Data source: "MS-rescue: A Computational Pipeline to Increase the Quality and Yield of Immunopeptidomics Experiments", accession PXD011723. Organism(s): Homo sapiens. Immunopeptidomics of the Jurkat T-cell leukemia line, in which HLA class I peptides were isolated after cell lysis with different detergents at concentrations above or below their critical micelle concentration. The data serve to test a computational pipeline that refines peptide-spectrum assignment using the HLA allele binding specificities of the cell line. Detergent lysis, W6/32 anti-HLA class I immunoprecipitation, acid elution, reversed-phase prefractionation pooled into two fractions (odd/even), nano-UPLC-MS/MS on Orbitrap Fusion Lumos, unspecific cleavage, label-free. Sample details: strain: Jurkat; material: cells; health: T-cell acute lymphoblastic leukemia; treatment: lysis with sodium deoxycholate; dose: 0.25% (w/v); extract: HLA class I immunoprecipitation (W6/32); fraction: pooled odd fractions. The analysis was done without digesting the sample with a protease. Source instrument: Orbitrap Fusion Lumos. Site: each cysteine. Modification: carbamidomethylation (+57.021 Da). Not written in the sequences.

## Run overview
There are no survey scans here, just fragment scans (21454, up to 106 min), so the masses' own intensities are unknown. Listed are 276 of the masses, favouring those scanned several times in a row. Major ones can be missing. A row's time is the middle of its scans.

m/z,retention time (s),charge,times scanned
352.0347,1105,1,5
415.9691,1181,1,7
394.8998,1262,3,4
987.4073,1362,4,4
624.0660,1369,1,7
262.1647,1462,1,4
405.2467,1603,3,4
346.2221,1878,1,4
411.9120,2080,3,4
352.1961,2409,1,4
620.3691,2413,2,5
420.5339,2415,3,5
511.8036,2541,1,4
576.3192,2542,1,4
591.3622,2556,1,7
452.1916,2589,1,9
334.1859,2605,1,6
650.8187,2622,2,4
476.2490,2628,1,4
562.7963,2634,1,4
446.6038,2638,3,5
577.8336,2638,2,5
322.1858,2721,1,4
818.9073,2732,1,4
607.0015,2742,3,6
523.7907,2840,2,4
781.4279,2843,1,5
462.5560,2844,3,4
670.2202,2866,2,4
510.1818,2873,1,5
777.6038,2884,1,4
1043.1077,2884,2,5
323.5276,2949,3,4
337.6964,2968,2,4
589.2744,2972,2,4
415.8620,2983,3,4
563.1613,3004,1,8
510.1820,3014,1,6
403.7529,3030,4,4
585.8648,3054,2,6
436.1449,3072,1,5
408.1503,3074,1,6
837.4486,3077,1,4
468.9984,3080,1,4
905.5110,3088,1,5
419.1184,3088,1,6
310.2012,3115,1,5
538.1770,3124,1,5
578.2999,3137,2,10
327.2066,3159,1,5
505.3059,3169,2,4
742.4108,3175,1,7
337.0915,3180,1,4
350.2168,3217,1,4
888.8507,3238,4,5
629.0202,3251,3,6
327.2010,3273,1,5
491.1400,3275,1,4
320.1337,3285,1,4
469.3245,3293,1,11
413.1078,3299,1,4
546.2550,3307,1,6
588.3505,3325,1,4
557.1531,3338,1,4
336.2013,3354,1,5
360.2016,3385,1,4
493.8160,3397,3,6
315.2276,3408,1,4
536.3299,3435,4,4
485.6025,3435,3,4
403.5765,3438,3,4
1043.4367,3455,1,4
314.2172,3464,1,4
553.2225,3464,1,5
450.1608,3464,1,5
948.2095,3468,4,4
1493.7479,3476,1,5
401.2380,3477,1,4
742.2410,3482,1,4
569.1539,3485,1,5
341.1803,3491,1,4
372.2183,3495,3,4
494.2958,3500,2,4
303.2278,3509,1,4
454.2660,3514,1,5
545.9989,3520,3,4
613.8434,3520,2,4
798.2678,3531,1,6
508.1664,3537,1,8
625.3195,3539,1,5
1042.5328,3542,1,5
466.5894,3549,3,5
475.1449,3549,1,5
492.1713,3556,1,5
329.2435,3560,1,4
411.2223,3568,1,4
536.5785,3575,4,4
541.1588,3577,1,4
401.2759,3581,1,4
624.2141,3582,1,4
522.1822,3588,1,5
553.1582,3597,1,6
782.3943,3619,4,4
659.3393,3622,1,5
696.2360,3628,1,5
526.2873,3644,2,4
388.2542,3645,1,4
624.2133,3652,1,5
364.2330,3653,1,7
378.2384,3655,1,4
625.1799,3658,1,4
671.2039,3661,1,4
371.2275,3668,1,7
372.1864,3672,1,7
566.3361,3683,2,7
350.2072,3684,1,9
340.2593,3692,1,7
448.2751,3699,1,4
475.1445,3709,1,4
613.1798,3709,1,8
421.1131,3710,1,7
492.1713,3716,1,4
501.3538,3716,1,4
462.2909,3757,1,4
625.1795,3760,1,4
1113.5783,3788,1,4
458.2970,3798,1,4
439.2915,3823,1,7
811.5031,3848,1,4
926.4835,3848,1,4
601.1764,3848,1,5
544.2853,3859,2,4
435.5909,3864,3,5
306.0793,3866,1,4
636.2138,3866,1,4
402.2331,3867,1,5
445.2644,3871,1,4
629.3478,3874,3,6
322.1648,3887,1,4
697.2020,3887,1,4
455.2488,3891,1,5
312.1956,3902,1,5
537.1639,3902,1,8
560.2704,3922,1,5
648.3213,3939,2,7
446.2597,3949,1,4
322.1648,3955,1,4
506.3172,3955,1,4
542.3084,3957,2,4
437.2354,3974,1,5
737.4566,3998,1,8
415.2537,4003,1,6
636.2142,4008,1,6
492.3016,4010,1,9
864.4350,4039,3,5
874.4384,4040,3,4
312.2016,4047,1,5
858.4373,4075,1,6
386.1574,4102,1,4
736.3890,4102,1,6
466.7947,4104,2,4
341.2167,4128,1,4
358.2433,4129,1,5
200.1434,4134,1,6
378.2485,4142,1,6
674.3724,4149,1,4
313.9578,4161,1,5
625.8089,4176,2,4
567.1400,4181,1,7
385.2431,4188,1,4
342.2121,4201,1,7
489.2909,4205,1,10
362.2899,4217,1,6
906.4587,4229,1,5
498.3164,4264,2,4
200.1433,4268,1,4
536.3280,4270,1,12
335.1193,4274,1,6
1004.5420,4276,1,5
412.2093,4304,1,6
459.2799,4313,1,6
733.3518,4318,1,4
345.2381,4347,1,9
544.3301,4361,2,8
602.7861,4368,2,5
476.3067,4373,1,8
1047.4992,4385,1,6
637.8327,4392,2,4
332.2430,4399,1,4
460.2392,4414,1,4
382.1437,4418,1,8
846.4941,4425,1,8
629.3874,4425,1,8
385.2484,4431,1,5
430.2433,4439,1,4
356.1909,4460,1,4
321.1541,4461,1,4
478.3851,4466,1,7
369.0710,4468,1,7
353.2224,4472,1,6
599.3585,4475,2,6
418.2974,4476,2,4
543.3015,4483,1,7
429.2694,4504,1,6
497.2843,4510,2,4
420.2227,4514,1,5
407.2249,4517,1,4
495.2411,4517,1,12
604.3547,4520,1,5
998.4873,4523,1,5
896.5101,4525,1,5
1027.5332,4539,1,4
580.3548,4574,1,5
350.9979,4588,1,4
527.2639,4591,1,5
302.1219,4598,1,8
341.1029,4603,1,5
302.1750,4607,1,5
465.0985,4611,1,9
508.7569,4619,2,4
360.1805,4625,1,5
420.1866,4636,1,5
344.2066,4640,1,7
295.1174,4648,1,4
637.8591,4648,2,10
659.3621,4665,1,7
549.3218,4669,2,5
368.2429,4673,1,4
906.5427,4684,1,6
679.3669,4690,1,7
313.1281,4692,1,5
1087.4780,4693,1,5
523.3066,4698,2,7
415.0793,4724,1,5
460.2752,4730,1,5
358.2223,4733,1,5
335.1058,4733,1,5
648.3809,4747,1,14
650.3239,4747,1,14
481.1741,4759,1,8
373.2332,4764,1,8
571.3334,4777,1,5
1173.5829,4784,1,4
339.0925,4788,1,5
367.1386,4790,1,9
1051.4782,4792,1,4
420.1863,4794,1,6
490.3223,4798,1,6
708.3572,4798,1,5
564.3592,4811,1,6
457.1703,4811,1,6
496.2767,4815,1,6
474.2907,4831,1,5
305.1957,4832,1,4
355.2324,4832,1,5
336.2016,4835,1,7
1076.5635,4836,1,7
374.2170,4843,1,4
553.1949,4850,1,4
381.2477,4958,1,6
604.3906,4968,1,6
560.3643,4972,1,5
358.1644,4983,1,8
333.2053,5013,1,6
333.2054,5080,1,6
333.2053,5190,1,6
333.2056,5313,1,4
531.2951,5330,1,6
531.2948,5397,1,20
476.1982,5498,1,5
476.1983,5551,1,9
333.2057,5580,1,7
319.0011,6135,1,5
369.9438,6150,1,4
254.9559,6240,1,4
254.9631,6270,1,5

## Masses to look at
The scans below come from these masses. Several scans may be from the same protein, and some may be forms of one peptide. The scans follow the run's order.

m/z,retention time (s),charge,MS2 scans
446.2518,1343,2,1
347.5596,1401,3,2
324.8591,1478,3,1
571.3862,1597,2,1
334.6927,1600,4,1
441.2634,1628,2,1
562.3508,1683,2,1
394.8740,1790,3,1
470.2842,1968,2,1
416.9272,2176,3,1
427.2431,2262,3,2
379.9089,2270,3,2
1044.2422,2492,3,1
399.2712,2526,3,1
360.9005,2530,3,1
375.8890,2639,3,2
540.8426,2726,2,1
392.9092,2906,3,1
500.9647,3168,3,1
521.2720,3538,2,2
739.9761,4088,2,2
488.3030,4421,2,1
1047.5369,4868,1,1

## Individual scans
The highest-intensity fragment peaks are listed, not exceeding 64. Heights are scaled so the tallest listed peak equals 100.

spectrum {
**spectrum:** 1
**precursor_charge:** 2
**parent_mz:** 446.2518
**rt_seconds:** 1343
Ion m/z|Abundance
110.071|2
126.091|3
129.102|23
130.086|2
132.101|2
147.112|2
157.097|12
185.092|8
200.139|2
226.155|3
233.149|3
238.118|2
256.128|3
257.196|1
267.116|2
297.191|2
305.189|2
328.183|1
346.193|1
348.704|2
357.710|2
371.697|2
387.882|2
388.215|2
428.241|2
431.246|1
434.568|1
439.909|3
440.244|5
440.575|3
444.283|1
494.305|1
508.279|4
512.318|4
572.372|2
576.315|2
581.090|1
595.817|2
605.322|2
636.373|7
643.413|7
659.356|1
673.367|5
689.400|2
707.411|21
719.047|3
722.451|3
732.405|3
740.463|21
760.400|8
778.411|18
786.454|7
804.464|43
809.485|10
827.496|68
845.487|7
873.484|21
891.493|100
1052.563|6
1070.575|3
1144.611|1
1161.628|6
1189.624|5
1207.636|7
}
Possible sequences:
1. SPAKKM(ox)TL, 0.99
Source protein: Forkhead box protein J2 (FOXJ2, Q9P0K8)
Fragment ions:
132.101  y1
157.097  a2
185.092  b2
233.149  y2
238.118  b3-H2O
256.128  b3
297.191  int. PAK
371.697  b7-H2O²⁺
444.283  y4-CH4SO
494.305  b5-H2O
508.279  y4
512.318  b5
572.372  y5-CH4SO
636.373  y5
643.413  y6-CH4SO
659.356  b6
673.367  int. PAKKM(ox)T
689.400  y6-H2O
707.411  y6
732.405  a7
740.463  y7-CH4SO
760.400  b7
786.454  y7-H2O
804.464  y7
891.493  p

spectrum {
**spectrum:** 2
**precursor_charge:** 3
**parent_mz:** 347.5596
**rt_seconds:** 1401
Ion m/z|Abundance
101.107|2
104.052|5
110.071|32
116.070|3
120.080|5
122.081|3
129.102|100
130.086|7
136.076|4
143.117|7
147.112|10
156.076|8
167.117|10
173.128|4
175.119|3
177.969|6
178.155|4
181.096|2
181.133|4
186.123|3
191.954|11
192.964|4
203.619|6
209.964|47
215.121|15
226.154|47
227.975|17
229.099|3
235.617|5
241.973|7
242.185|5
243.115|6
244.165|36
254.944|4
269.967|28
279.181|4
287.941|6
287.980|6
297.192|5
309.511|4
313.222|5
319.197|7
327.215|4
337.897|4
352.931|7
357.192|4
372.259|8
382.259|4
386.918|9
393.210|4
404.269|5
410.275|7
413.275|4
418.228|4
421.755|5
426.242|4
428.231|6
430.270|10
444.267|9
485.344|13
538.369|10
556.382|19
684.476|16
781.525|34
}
Possible sequences:
1. KMPKALKPK, 0.99
Source protein: Ribosome production factor 2 homolog (RPF2, Q9H7B2)
Fragment ions:
101.107  a1
104.052  imm M
129.102  y1-H2O
130.086  y1-NH3
147.112  y1
226.154  y2-H2O
243.115  b2-NH3
244.165  y2
297.192  int. PKA
313.222  int. KAL
357.192  b3
372.259  y3
410.275  int. PKAL
428.231  int. MPKA
485.344  y4
538.369  int. PKALK
556.382  y5
684.476  y6
781.525  y7

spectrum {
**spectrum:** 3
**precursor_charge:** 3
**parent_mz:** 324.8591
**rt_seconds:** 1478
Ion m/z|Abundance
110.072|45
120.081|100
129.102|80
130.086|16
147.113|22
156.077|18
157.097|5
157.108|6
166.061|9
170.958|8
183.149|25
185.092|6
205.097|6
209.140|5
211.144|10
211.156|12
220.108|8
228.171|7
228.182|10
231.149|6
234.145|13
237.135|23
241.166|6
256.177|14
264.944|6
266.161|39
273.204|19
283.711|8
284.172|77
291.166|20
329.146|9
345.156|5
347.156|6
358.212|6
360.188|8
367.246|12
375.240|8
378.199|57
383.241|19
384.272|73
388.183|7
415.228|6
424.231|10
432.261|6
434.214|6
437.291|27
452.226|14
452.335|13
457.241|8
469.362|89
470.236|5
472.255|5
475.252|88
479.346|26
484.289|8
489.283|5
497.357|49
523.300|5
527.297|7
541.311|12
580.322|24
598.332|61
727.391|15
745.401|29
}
Possible sequences:
1. KVFGGTVHK, 0.99
Source protein: GMP synthase [glutamine-hydrolyzing] (GMPS, P49915)
Fragment ions:
110.072  imm H
120.081  imm F
129.102  y1-H2O
130.086  y1-NH3
147.113  y1
211.144  b2-NH3
228.171  b2
266.161  y2-H2O
284.172  y2
358.212  b3-NH3
375.240  b3
383.241  y3
432.261  b4
472.255  b5-NH3
484.289  y4
489.283  b5
523.300  y5-H2O
541.311  y5
580.322  y6-H2O
598.332  y6
727.391  y7-H2O
745.401  y7
Looks chimeric with: RVKLPSGSK (3+), giving y2 234.145, b2 256.177, y3 291.166, y4 378.199, b3 384.272, y5 475.252, b4 497.357

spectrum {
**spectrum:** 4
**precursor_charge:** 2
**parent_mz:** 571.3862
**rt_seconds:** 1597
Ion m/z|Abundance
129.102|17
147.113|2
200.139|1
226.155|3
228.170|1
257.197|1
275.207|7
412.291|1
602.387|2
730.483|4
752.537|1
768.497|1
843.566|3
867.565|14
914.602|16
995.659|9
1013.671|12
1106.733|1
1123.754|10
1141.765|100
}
Possible sequences:
1. KVAIKVIDKK, 0.99
Source protein: Hormonally up-regulated neu tumor-associated kinase (HUNK, P57058)
Fragment ions:
129.102  y1-H2O
147.113  y1
228.170  b2
257.197  y2-H2O
275.207  y2
412.291  b4
602.387  y5
730.483  y6
752.537  b7
843.566  y7
867.565  b8
914.602  y8
995.659  b9
1013.671  y9
1141.765  p

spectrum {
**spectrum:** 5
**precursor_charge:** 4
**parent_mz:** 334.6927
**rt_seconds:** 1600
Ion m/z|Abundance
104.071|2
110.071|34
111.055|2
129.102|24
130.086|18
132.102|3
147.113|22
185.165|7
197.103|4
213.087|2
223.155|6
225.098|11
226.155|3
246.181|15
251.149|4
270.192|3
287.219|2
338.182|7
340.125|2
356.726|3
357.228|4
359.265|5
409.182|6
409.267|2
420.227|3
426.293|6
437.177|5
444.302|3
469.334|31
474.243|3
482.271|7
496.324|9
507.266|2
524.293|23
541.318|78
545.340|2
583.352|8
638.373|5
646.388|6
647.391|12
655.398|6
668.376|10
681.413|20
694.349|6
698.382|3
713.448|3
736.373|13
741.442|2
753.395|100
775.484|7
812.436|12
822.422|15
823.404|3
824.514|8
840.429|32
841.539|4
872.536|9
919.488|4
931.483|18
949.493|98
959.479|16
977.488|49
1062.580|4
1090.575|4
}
Possible sequences:
1. RLRDPDSHIVK, 0.99
Source protein: KIF-binding protein (KIFBP, Q96EK5)
Fragment ions:
110.071  imm H
129.102  y1-H2O
130.086  y1-NH3
147.113  y1
197.103  int. SH-CO
213.087  int. DP
223.155  int. HI-CO
225.098  int. SH
246.181  y2
251.149  int. HI
270.192  b2
338.182  int. SHI
340.125  int. DSH
359.265  y3
409.267  b3-NH3
426.293  b3
437.177  int. PDSH
482.271  int. LRDP
496.324  y4
524.293  b4-NH3
541.318  b4
583.352  y5
638.373  b5
668.376  p²⁺
698.382  y6
736.373  b6-NH3
753.395  b6
812.436  a7
822.422  b7-H2O
823.404  b7-NH3
840.429  b7
949.493  a8
959.479  b8-H2O
977.488  b8
1062.580  a9
1090.575  b9

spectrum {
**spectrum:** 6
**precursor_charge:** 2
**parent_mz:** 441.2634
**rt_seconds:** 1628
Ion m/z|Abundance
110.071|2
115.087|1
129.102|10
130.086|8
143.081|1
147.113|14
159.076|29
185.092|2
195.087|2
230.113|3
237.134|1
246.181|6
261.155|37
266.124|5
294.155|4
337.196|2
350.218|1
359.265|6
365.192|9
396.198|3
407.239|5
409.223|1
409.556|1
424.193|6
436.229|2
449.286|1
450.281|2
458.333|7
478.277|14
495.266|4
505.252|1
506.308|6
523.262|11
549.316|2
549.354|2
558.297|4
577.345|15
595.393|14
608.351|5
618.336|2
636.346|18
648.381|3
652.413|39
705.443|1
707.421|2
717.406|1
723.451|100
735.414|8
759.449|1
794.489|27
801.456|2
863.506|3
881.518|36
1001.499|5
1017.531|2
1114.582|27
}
Possible sequences:
1. SAAGHVLVK, 0.99
Source protein: Terminal nucleotidyltransferase 5C (TENT5C, Q5VWP2)
Fragment ions:
110.071  imm H
115.087  int. AA-CO
129.102  y1-H2O
130.086  y1-NH3
143.081  int. AA
147.113  y1
159.076  b2
195.087  int. GH
230.113  b3
237.134  int. HV
246.181  y2
266.124  int. AGH
294.155  int. GHV
350.218  int. HVL
359.265  y3
365.192  int. AGHV
396.198  a5
407.239  int. GHVL
424.193  b5
449.286  int. HVLV
458.333  y4
495.266  a6
505.252  b6-H2O
523.262  b6
595.393  y5
608.351  a7
618.336  b7-H2O
636.346  b7
652.413  y6
707.421  a8
717.406  b8-H2O
723.451  y7
735.414  b8
794.489  y8
881.518  p

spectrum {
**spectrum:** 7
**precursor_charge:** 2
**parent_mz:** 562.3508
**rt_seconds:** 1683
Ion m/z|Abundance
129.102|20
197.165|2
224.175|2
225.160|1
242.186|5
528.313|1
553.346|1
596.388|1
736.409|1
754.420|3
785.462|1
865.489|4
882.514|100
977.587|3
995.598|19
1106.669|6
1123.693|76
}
Possible sequences:
1. KLPTRPGLNK, 0.99
Source protein: Histone deacetylase complex subunit SAP30 (SAP30, O75446)
Fragment ions:
129.102  y1-H2O
224.175  b2-H2O
225.160  b2-NH3
242.186  b2
528.313  y5
553.346  p-H2O²⁺
596.388  b5
785.462  y7
865.489  y8-NH3
882.514  y8
977.587  b9
995.598  y9
1123.693  p

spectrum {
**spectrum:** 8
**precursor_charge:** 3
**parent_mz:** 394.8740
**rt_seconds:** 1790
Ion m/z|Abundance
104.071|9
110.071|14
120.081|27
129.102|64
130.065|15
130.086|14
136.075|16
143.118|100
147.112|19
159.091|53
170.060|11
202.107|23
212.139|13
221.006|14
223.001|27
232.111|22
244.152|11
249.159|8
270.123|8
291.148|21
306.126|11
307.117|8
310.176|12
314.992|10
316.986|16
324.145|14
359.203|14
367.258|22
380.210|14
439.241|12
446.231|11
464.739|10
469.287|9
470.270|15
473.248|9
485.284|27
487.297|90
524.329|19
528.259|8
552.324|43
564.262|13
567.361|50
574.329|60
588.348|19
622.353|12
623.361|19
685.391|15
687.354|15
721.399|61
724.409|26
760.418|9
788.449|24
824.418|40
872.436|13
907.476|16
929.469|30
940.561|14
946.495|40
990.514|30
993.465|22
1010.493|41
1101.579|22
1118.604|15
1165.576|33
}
Possible sequences:
1. KM(ox)WFSPRSK, 0.99
Source protein: BRCA1-associated RING domain protein 1 (BARD1, Q99728)
Fragment ions:
120.081  imm F
129.102  y1-H2O
130.086  y1-NH3
147.112  y1
159.091  imm W
212.139  b2-CH4SO
244.152  y4²⁺
469.287  y4-H2O
470.270  y4-NH3
487.297  y4
574.329  y5
721.399  y6
907.476  y7
990.514  y8-CH4SO

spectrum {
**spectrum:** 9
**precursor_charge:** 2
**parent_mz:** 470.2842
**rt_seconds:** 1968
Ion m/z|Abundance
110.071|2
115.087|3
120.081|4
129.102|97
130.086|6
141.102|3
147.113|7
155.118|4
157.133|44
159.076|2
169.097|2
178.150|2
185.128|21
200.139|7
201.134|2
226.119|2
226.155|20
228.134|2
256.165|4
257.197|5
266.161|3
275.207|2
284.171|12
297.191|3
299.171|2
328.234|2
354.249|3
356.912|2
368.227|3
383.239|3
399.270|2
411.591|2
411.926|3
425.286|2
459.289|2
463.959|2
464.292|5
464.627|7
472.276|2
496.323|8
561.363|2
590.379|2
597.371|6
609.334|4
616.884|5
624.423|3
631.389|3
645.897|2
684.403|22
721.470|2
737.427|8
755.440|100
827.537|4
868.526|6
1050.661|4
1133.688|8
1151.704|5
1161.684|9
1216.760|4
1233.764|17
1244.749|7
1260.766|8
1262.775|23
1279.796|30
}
Possible sequences:
1. AIASTLVHK, 0.99
Source protein: Poly(A) polymerase alpha (PAPOLA, P51003)
Fragment ions:
110.071  imm H
129.102  y1-H2O
130.086  y1-NH3
147.113  y1
157.133  a2
159.076  int. AS
185.128  b2
256.165  b3
266.161  y2-H2O
284.171  y2
383.239  y3
496.323  y4
597.371  y5
684.403  y6
737.427  y7-H2O
755.440  y7
868.526  y8

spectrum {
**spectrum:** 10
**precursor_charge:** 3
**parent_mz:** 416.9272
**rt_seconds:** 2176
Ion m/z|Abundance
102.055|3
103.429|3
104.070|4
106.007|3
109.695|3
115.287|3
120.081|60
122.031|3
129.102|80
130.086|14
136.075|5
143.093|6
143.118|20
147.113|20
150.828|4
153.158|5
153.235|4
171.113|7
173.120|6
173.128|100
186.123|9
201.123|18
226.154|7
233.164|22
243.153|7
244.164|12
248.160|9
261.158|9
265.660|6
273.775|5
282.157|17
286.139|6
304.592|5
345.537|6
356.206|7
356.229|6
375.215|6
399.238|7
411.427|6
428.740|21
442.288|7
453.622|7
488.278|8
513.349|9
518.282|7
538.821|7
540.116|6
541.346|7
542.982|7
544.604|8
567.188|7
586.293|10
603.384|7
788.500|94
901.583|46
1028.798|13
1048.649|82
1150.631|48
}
Possible sequences:
1. SLFLGKNKITK, 0.99
Source protein: Protein phosphatase 1 regulatory subunit 7 (PPP1R7, Q15435)
Fragment ions:
120.081  imm F
129.102  y1-H2O
130.086  y1-NH3
143.118  int. LG-CO
147.113  y1
171.113  int. LG
173.128  a2
186.123  int. GK
201.123  b2
233.164  int. LF-CO
248.160  y2
261.158  int. LF
356.229  int. NKI
442.288  y8-H2O²⁺
603.384  y5
788.500  y7
901.583  y8
1048.649  y9

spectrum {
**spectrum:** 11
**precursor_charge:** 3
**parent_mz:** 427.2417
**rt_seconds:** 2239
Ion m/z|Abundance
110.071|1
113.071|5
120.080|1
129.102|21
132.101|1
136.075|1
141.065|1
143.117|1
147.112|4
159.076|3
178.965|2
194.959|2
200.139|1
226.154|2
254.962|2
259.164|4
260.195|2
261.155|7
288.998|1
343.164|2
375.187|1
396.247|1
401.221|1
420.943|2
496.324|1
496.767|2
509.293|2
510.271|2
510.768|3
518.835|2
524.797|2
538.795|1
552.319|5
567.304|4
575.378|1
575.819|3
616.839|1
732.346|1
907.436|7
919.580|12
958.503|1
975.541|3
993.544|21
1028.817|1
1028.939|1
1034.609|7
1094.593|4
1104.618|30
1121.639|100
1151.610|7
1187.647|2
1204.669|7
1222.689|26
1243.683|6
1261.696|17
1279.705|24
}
Possible sequences:
1. GTSDRFSRILK, 0.99
Source protein: DNA polymerase alpha subunit B (POLA2, Q14181)
Fragment ions:
120.080  imm F
129.102  y1-H2O
141.065  b2-H2O
147.112  y1
159.076  b2
260.195  y2
509.293  y8-NH3²⁺
510.768  b9²⁺
552.319  y9-H2O²⁺
567.304  b10²⁺
907.436  b8
919.580  y7
1034.609  y8
1104.618  y9-NH3
1121.639  y9
1204.669  y10-H2O
1222.689  y10
1279.705  p

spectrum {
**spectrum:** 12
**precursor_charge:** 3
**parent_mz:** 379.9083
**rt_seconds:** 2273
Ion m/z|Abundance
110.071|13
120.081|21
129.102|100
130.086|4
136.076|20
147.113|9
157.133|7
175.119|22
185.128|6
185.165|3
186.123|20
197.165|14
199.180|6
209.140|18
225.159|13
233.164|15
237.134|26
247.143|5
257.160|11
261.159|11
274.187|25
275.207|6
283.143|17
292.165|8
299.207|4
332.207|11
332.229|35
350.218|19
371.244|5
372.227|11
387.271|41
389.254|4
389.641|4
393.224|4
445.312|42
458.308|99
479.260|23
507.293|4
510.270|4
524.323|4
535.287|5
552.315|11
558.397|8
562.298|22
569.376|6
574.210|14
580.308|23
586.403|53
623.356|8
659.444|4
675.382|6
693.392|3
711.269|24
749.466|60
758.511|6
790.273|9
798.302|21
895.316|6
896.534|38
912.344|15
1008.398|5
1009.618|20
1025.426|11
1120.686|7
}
Possible sequences:
1. KLFYKAIVR, 0.99
Source protein: BAH and coiled-coil domain-containing protein 1 (BAHCC1, Q9P281) (or a close relative)
Fragment ions:
120.081  imm F
136.076  imm Y
157.133  int. AI-CO
175.119  y1
185.128  int. AI
186.123  b3-H2O²⁺
225.159  b2-NH3
233.164  int. LF-CO
257.160  y2-NH3
261.159  int. LF
274.187  y2
292.165  int. YK
371.244  b3-H2O
372.227  b3-NH3
387.271  y3
389.254  b3
458.308  y4
510.270  int. FYKA
524.323  a4
535.287  b4-NH3
552.315  b4
569.376  y5-NH3
586.403  y5
749.466  y6
896.534  y7
1009.618  y8

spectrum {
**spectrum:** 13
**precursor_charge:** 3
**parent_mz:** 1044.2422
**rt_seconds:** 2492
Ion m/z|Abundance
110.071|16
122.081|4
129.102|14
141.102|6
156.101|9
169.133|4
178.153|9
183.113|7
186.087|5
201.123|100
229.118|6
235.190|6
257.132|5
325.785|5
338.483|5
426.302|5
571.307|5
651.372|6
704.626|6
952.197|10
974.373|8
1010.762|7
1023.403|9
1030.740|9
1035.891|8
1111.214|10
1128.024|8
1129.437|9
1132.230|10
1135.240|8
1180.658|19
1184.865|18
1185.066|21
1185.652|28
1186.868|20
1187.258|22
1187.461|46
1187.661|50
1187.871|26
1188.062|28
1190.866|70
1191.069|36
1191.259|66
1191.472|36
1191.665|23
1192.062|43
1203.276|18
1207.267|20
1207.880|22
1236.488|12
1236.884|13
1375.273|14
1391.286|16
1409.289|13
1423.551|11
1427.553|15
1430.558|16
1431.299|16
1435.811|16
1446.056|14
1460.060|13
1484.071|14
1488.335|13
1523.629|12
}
Possible sequences: not identified

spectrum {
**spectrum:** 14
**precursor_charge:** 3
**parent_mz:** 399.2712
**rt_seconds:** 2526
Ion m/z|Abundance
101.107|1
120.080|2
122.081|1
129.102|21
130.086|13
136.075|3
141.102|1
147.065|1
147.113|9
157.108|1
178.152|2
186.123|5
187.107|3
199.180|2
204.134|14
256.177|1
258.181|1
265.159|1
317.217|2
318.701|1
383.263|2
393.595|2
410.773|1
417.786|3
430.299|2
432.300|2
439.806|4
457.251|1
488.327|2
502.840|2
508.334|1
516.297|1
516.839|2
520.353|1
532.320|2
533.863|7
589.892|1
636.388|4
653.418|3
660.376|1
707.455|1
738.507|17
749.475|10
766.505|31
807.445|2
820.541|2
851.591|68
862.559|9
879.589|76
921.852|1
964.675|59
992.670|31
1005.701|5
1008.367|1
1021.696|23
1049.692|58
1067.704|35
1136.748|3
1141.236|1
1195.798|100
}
Possible sequences:
1. RVLRAGLLLGK, 0.99
Source protein: Probable RNA/DNA demethylase ALKBH6 (ALKBH6, Q3KRA9)
Fragment ions:
101.107  imm K
120.080  b2-NH3²⁺
129.102  y1-H2O
130.086  y1-NH3
147.113  y1
186.123  y2-H2O
187.107  y2-NH3
204.134  y2
256.177  b2
317.217  y3
318.701  b6-NH3²⁺
393.595  p-NH3³⁺
430.299  y4
488.327  b9-NH3²⁺
508.334  b4-NH3
516.839  b10-NH3²⁺
520.353  y10²⁺
636.388  b6-NH3
653.418  b6
738.507  a7
749.475  b7-NH3
766.505  b7
851.591  a8
862.559  b8-NH3
879.589  b8
964.675  a9
992.670  b9
1021.696  a10
1049.692  b10
1195.798  p

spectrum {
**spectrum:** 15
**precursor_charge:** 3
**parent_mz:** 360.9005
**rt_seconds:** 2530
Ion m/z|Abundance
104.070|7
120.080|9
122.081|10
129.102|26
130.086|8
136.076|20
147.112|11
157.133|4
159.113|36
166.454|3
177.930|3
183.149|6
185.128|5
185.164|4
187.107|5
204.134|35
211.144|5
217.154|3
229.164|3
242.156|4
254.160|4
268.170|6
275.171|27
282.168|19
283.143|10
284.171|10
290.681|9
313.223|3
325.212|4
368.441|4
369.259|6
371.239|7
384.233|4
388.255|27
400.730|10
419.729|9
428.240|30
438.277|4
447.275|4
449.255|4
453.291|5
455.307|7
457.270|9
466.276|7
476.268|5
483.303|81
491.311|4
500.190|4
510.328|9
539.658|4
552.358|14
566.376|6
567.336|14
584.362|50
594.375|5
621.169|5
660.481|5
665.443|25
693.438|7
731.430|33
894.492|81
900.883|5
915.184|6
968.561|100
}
Possible sequences:
1. VLRNPLIAGK, 0.99
Source protein: Small nuclear ribonucleoprotein Sm D2 (SNRPD2, P62316)
Fragment ions:
129.102  y1-H2O
130.086  y1-NH3
147.112  y1
185.164  a2
187.107  y2-NH3
204.134  y2
242.156  b4²⁺
275.171  y3
282.168  b5-NH3²⁺
290.681  b5²⁺
369.259  b3
384.233  int. LRN
388.255  y4
455.307  a4
466.276  b4-NH3
483.303  b4
491.311  y9²⁺
665.443  a6
693.438  b6

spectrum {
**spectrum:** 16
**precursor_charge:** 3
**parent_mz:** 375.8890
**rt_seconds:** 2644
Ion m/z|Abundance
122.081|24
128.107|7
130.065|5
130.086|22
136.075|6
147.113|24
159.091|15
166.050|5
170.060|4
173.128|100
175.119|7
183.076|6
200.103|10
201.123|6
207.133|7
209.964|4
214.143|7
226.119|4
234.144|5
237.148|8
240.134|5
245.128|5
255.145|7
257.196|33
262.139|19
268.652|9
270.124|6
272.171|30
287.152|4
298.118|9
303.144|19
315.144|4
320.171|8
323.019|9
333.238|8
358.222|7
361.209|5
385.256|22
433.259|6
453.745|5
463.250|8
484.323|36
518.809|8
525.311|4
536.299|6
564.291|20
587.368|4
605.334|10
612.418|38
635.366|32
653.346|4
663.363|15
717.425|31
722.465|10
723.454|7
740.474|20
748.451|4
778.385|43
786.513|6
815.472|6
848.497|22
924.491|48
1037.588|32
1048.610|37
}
Possible sequences:
1. AQWQKVLPR, 0.99
Source protein: Cytochrome c oxidase assembly factor 3 homolog, mitochondrial (COA3, Q9Y2R0)
Fragment ions:
159.091  imm W
175.119  y1
183.076  b2-NH3
200.103  b2
255.145  y2-NH3
272.171  y2
385.256  y3
484.323  y4
612.418  y5
723.454  y6-NH3
740.474  y6
1037.588  y8-NH3

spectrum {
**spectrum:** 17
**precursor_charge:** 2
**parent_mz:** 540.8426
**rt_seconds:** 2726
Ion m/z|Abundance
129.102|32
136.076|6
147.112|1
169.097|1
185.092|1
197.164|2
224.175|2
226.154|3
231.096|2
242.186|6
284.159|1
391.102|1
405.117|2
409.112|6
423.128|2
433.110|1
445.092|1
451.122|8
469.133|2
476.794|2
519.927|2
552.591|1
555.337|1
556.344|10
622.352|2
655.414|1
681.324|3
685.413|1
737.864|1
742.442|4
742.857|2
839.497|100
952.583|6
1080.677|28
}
Possible sequences:
1. KLPSVPQIAK, 0.99
Source protein: Rap1 GTPase-activating protein 2 (RAP1GAP2, Q684P5)
Fragment ions:
129.102  y1-H2O
147.112  y1
185.092  int. PS
224.175  b2-H2O
242.186  b2
284.159  int. PSV
476.794  y9²⁺
556.344  y5
622.352  int. PSVPQI
655.414  y6
742.442  y7
839.497  y8
952.583  y9
1080.677  p

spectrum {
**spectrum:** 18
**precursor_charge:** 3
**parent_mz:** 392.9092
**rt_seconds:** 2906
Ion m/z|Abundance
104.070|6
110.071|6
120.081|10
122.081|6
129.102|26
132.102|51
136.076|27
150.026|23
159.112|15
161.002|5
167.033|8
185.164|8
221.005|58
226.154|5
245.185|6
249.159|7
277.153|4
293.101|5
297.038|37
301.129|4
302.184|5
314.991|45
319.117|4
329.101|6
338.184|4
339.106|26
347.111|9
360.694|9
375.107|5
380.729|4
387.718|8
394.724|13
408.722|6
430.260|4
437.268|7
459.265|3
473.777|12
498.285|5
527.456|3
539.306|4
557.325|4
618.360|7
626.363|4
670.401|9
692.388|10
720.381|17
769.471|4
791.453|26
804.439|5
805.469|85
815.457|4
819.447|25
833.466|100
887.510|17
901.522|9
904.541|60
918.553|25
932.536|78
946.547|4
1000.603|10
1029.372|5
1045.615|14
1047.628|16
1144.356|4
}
Possible sequences:
1. KYKHYIVLL, 0.95
Source protein: Poly(A) polymerase alpha (PAPOLA, P51003) (or a close relative)
Fragment ions:
110.071  imm H
132.102  y1
136.076  imm Y
245.185  y2
360.694  b5²⁺
408.722  b6-NH3²⁺
539.306  b4-H2O
557.325  b4
692.388  a5
720.381  b5
805.469  a6
815.457  b6-H2O
833.466  b6
904.541  a7
932.536  b7
1045.615  b8

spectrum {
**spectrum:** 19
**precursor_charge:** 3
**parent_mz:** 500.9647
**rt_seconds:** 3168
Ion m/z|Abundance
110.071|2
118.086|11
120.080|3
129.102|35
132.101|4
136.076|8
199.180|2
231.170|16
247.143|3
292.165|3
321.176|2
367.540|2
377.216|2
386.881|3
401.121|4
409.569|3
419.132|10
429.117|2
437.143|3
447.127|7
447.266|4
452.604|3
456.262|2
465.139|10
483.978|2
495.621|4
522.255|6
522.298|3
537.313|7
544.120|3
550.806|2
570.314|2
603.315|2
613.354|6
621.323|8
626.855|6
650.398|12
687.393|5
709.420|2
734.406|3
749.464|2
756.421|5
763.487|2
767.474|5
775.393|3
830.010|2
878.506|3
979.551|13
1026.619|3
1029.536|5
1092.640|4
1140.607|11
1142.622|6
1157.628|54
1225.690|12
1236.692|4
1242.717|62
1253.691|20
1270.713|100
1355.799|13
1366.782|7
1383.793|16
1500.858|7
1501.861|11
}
Possible sequences:
1. KYTEVLKTHGLLV, 0.99
Source protein: Large ribosomal subunit protein uL13 (RPL13A, P40429)
Fragment ions:
110.071  imm H
118.086  y1
136.076  imm Y
231.170  y2
292.165  b2
522.255  b4
550.806  b9²⁺
570.314  b10-H2O²⁺
603.315  b5-H2O
621.323  b5
626.855  b11-H2O²⁺
734.406  b6
749.464  y7-H2O
767.474  y7
1140.607  b10-NH3
1157.628  b10
1242.717  a11
1253.691  b11-NH3
1270.713  b11
1355.799  a12
1383.793  b12

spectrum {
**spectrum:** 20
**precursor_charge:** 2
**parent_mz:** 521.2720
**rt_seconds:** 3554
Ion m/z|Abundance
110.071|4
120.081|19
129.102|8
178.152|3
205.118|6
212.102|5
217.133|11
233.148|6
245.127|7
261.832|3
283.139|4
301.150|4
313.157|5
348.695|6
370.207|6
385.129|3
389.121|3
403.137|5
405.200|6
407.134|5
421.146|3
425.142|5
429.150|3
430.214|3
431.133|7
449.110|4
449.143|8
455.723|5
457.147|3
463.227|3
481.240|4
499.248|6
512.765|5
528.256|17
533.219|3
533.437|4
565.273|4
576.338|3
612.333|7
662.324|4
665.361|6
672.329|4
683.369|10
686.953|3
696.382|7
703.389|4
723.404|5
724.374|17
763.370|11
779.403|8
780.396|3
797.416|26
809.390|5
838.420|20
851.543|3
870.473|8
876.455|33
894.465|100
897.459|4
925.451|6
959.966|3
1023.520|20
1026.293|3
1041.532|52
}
Possible sequences:
1. FPNAIEHTL, 0.99
Source protein: Ubiquitin-like modifier-activating enzyme 1 (UBA1, P22314)
Fragment ions:
110.071  imm H
120.081  imm F
212.102  int. PN
217.133  a2
233.148  y2
245.127  b2
283.139  int. PNA
370.207  y3
405.200  b7²⁺
455.723  b8²⁺
481.240  y4-H2O
499.248  y4
612.333  y5
662.324  int. PNAIEH
665.361  y6-H2O
672.329  b6
683.369  y6
779.403  y7-H2O
797.416  y7
809.390  b7
876.455  y8-H2O
894.465  y8
1041.532  p

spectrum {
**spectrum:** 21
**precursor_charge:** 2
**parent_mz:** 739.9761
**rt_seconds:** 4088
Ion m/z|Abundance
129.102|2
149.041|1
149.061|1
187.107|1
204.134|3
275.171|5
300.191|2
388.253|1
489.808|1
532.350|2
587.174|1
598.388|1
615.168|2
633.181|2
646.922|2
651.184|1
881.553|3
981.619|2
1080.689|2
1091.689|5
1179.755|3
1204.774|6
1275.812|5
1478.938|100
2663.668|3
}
Against scan 15, the neutral mass is about 398.26 Da heavier. The peaks in common include scan 15's y2, y3 and y4. Moved by the same mass, divided by the ion's charge: scan 15's b4 to 881.553 (b8 here), b5²⁺ to 489.808 (b9²⁺ here), b6 to 1091.689 (b10 here).
Possible sequences:
1. SVIVVLRNPLIAGK, 0.99
Source protein: Small nuclear ribonucleoprotein Sm D2 (SNRPD2, P62316)
Fragment ions:
129.102  y1-H2O
187.107  b2
204.134  y2
275.171  y3
300.191  b3
388.253  y4
489.808  b9²⁺
598.388  y6
646.922  y12²⁺
881.553  b8
981.619  y9
1080.689  y10
1091.689  b10
1179.755  y11
1204.774  b11
1275.812  b12
1478.938  p

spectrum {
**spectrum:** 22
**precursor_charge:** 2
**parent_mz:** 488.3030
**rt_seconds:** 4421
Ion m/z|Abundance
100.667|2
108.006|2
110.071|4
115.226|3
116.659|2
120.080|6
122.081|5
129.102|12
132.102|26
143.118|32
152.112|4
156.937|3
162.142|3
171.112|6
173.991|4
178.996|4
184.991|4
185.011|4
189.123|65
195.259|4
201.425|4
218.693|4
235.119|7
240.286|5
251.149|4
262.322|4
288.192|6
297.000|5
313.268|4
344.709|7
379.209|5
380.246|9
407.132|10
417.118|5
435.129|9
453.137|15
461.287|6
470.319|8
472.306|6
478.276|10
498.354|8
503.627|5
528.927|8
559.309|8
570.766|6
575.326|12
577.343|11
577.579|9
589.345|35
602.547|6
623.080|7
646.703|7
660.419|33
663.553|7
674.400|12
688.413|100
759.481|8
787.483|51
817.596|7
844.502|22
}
Possible sequences:
1. LPHLQVVGL, 0.90
Source protein: Histone-arginine methyltransferase METTL23 (METTL23, Q86XA0)
Fragment ions:
110.071  imm H
132.102  y1
171.112  y2-H2O
189.123  y2
235.119  int. PH
251.149  int. HL
288.192  y3
344.709  b6²⁺
379.209  int. HLQ
461.287  b4
478.276  int. HLQV
575.326  int. PHLQV
589.345  b5
660.419  a6
674.400  int. PHLQVV
688.413  b6
787.483  b7
844.502  b8

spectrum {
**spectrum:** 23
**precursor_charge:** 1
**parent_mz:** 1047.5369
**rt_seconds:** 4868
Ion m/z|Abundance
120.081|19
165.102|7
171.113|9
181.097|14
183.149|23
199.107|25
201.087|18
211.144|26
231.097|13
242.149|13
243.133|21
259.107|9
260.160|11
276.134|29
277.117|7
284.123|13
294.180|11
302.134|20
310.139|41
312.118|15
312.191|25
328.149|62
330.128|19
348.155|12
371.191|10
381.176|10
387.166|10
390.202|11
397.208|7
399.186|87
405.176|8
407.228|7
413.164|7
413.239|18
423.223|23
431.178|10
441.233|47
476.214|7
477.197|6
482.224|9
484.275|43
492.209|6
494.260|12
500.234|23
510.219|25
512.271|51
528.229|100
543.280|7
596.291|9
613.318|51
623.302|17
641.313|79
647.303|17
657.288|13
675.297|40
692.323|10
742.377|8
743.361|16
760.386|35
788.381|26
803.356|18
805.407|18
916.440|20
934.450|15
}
Possible sequences:
1. LPTEAEFQL, 0.99
Source protein: Terminal nucleotidyltransferase 5C (TENT5C, Q5VWP2)
Fragment ions:
120.081  imm F
183.149  a2
211.144  b2
242.149  y2-H2O
260.160  y2
284.123  int. TEA-H2O
302.134  int. TEA
310.139  int. PTE-H2O
312.118  int. EAE-H2O
312.191  b3
328.149  int. PTE
330.128  int. EAE
348.155  int. AEF
387.166  int. EFQ-H2O
399.186  int. PTEA
405.176  int. EFQ
407.228  y3
413.239  a4
423.223  b4-H2O
431.178  int. TEAE
441.233  b4
476.214  int. AEFQ
477.197  int. EAEF
484.275  a5
494.260  b5-H2O
512.271  b5
528.229  int. PTEAE
613.318  a6
623.302  b6-H2O
641.313  b6
675.297  int. PTEAEF
760.386  a7
788.381  b7
916.440  b8
934.450  y8

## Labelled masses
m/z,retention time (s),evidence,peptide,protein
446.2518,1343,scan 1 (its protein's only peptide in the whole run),SPAKKM(ox)TL,FOXJ2 (rests on one peptide)
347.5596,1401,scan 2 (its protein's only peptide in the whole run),KMPKALKPK,RPF2 (rests on one peptide)
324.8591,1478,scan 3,KVFGGTVHK,GMPS
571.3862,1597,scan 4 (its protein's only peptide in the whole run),KVAIKVIDKK,HUNK (rests on one peptide)
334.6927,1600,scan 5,RLRDPDSHIVK,KIFBP
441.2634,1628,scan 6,SAAGHVLVK,TENT5C
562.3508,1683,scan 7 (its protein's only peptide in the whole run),KLPTRPGLNK,SAP30 (rests on one peptide)
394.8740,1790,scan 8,KM(ox)WFSPRSK,BARD1
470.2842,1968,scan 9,AIASTLVHK,PAPOLA
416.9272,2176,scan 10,SLFLGKNKITK,PPP1R7
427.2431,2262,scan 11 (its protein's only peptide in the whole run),GTSDRFSRILK,POLA2 (rests on one peptide)
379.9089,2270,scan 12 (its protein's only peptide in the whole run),KLFYKAIVR,BAHCC1 (or a close relative) (rests on one peptide)
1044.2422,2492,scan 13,unassigned,-
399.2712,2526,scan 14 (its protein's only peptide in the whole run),RVLRAGLLLGK,ALKBH6 (rests on one peptide)
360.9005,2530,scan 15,VLRNPLIAGK,SNRPD2
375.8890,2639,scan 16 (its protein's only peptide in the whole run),AQWQKVLPR,COA3 (rests on one peptide)
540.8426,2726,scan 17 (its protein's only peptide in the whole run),KLPSVPQIAK,RAP1GAP2 (rests on one peptide)
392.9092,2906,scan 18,KYKHYIVLL,PAPOLA (or a close relative)
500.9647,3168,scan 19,KYTEVLKTHGLLV,RPL13A
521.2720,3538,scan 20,FPNAIEHTL,UBA1
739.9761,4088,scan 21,SVIVVLRNPLIAGK,SNRPD2
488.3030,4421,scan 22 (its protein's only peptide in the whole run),LPHLQVVGL,METTL23 (rests on one peptide)
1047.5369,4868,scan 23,LPTEAEFQL,TENT5C

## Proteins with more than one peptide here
- Scans 6 and 23: 2 peptides of Terminal nucleotidyltransferase 5C (TENT5C, Q5VWP2). These scans cover residues 74-82 and 99-107 of its 391 residues.
- Scans 9 and 18: 2 peptides of Poly(A) polymerase alpha (PAPOLA, P51003). These scans cover residues 263-271 and 370-378 of its 745 residues. 1 of the peptides could also come from a close relative.
- Scans 15 and 21: 2 peptides of Small nuclear ribonucleoprotein Sm D2 (SNRPD2, P62316). These scans cover residues 105-118 of its 118 residues.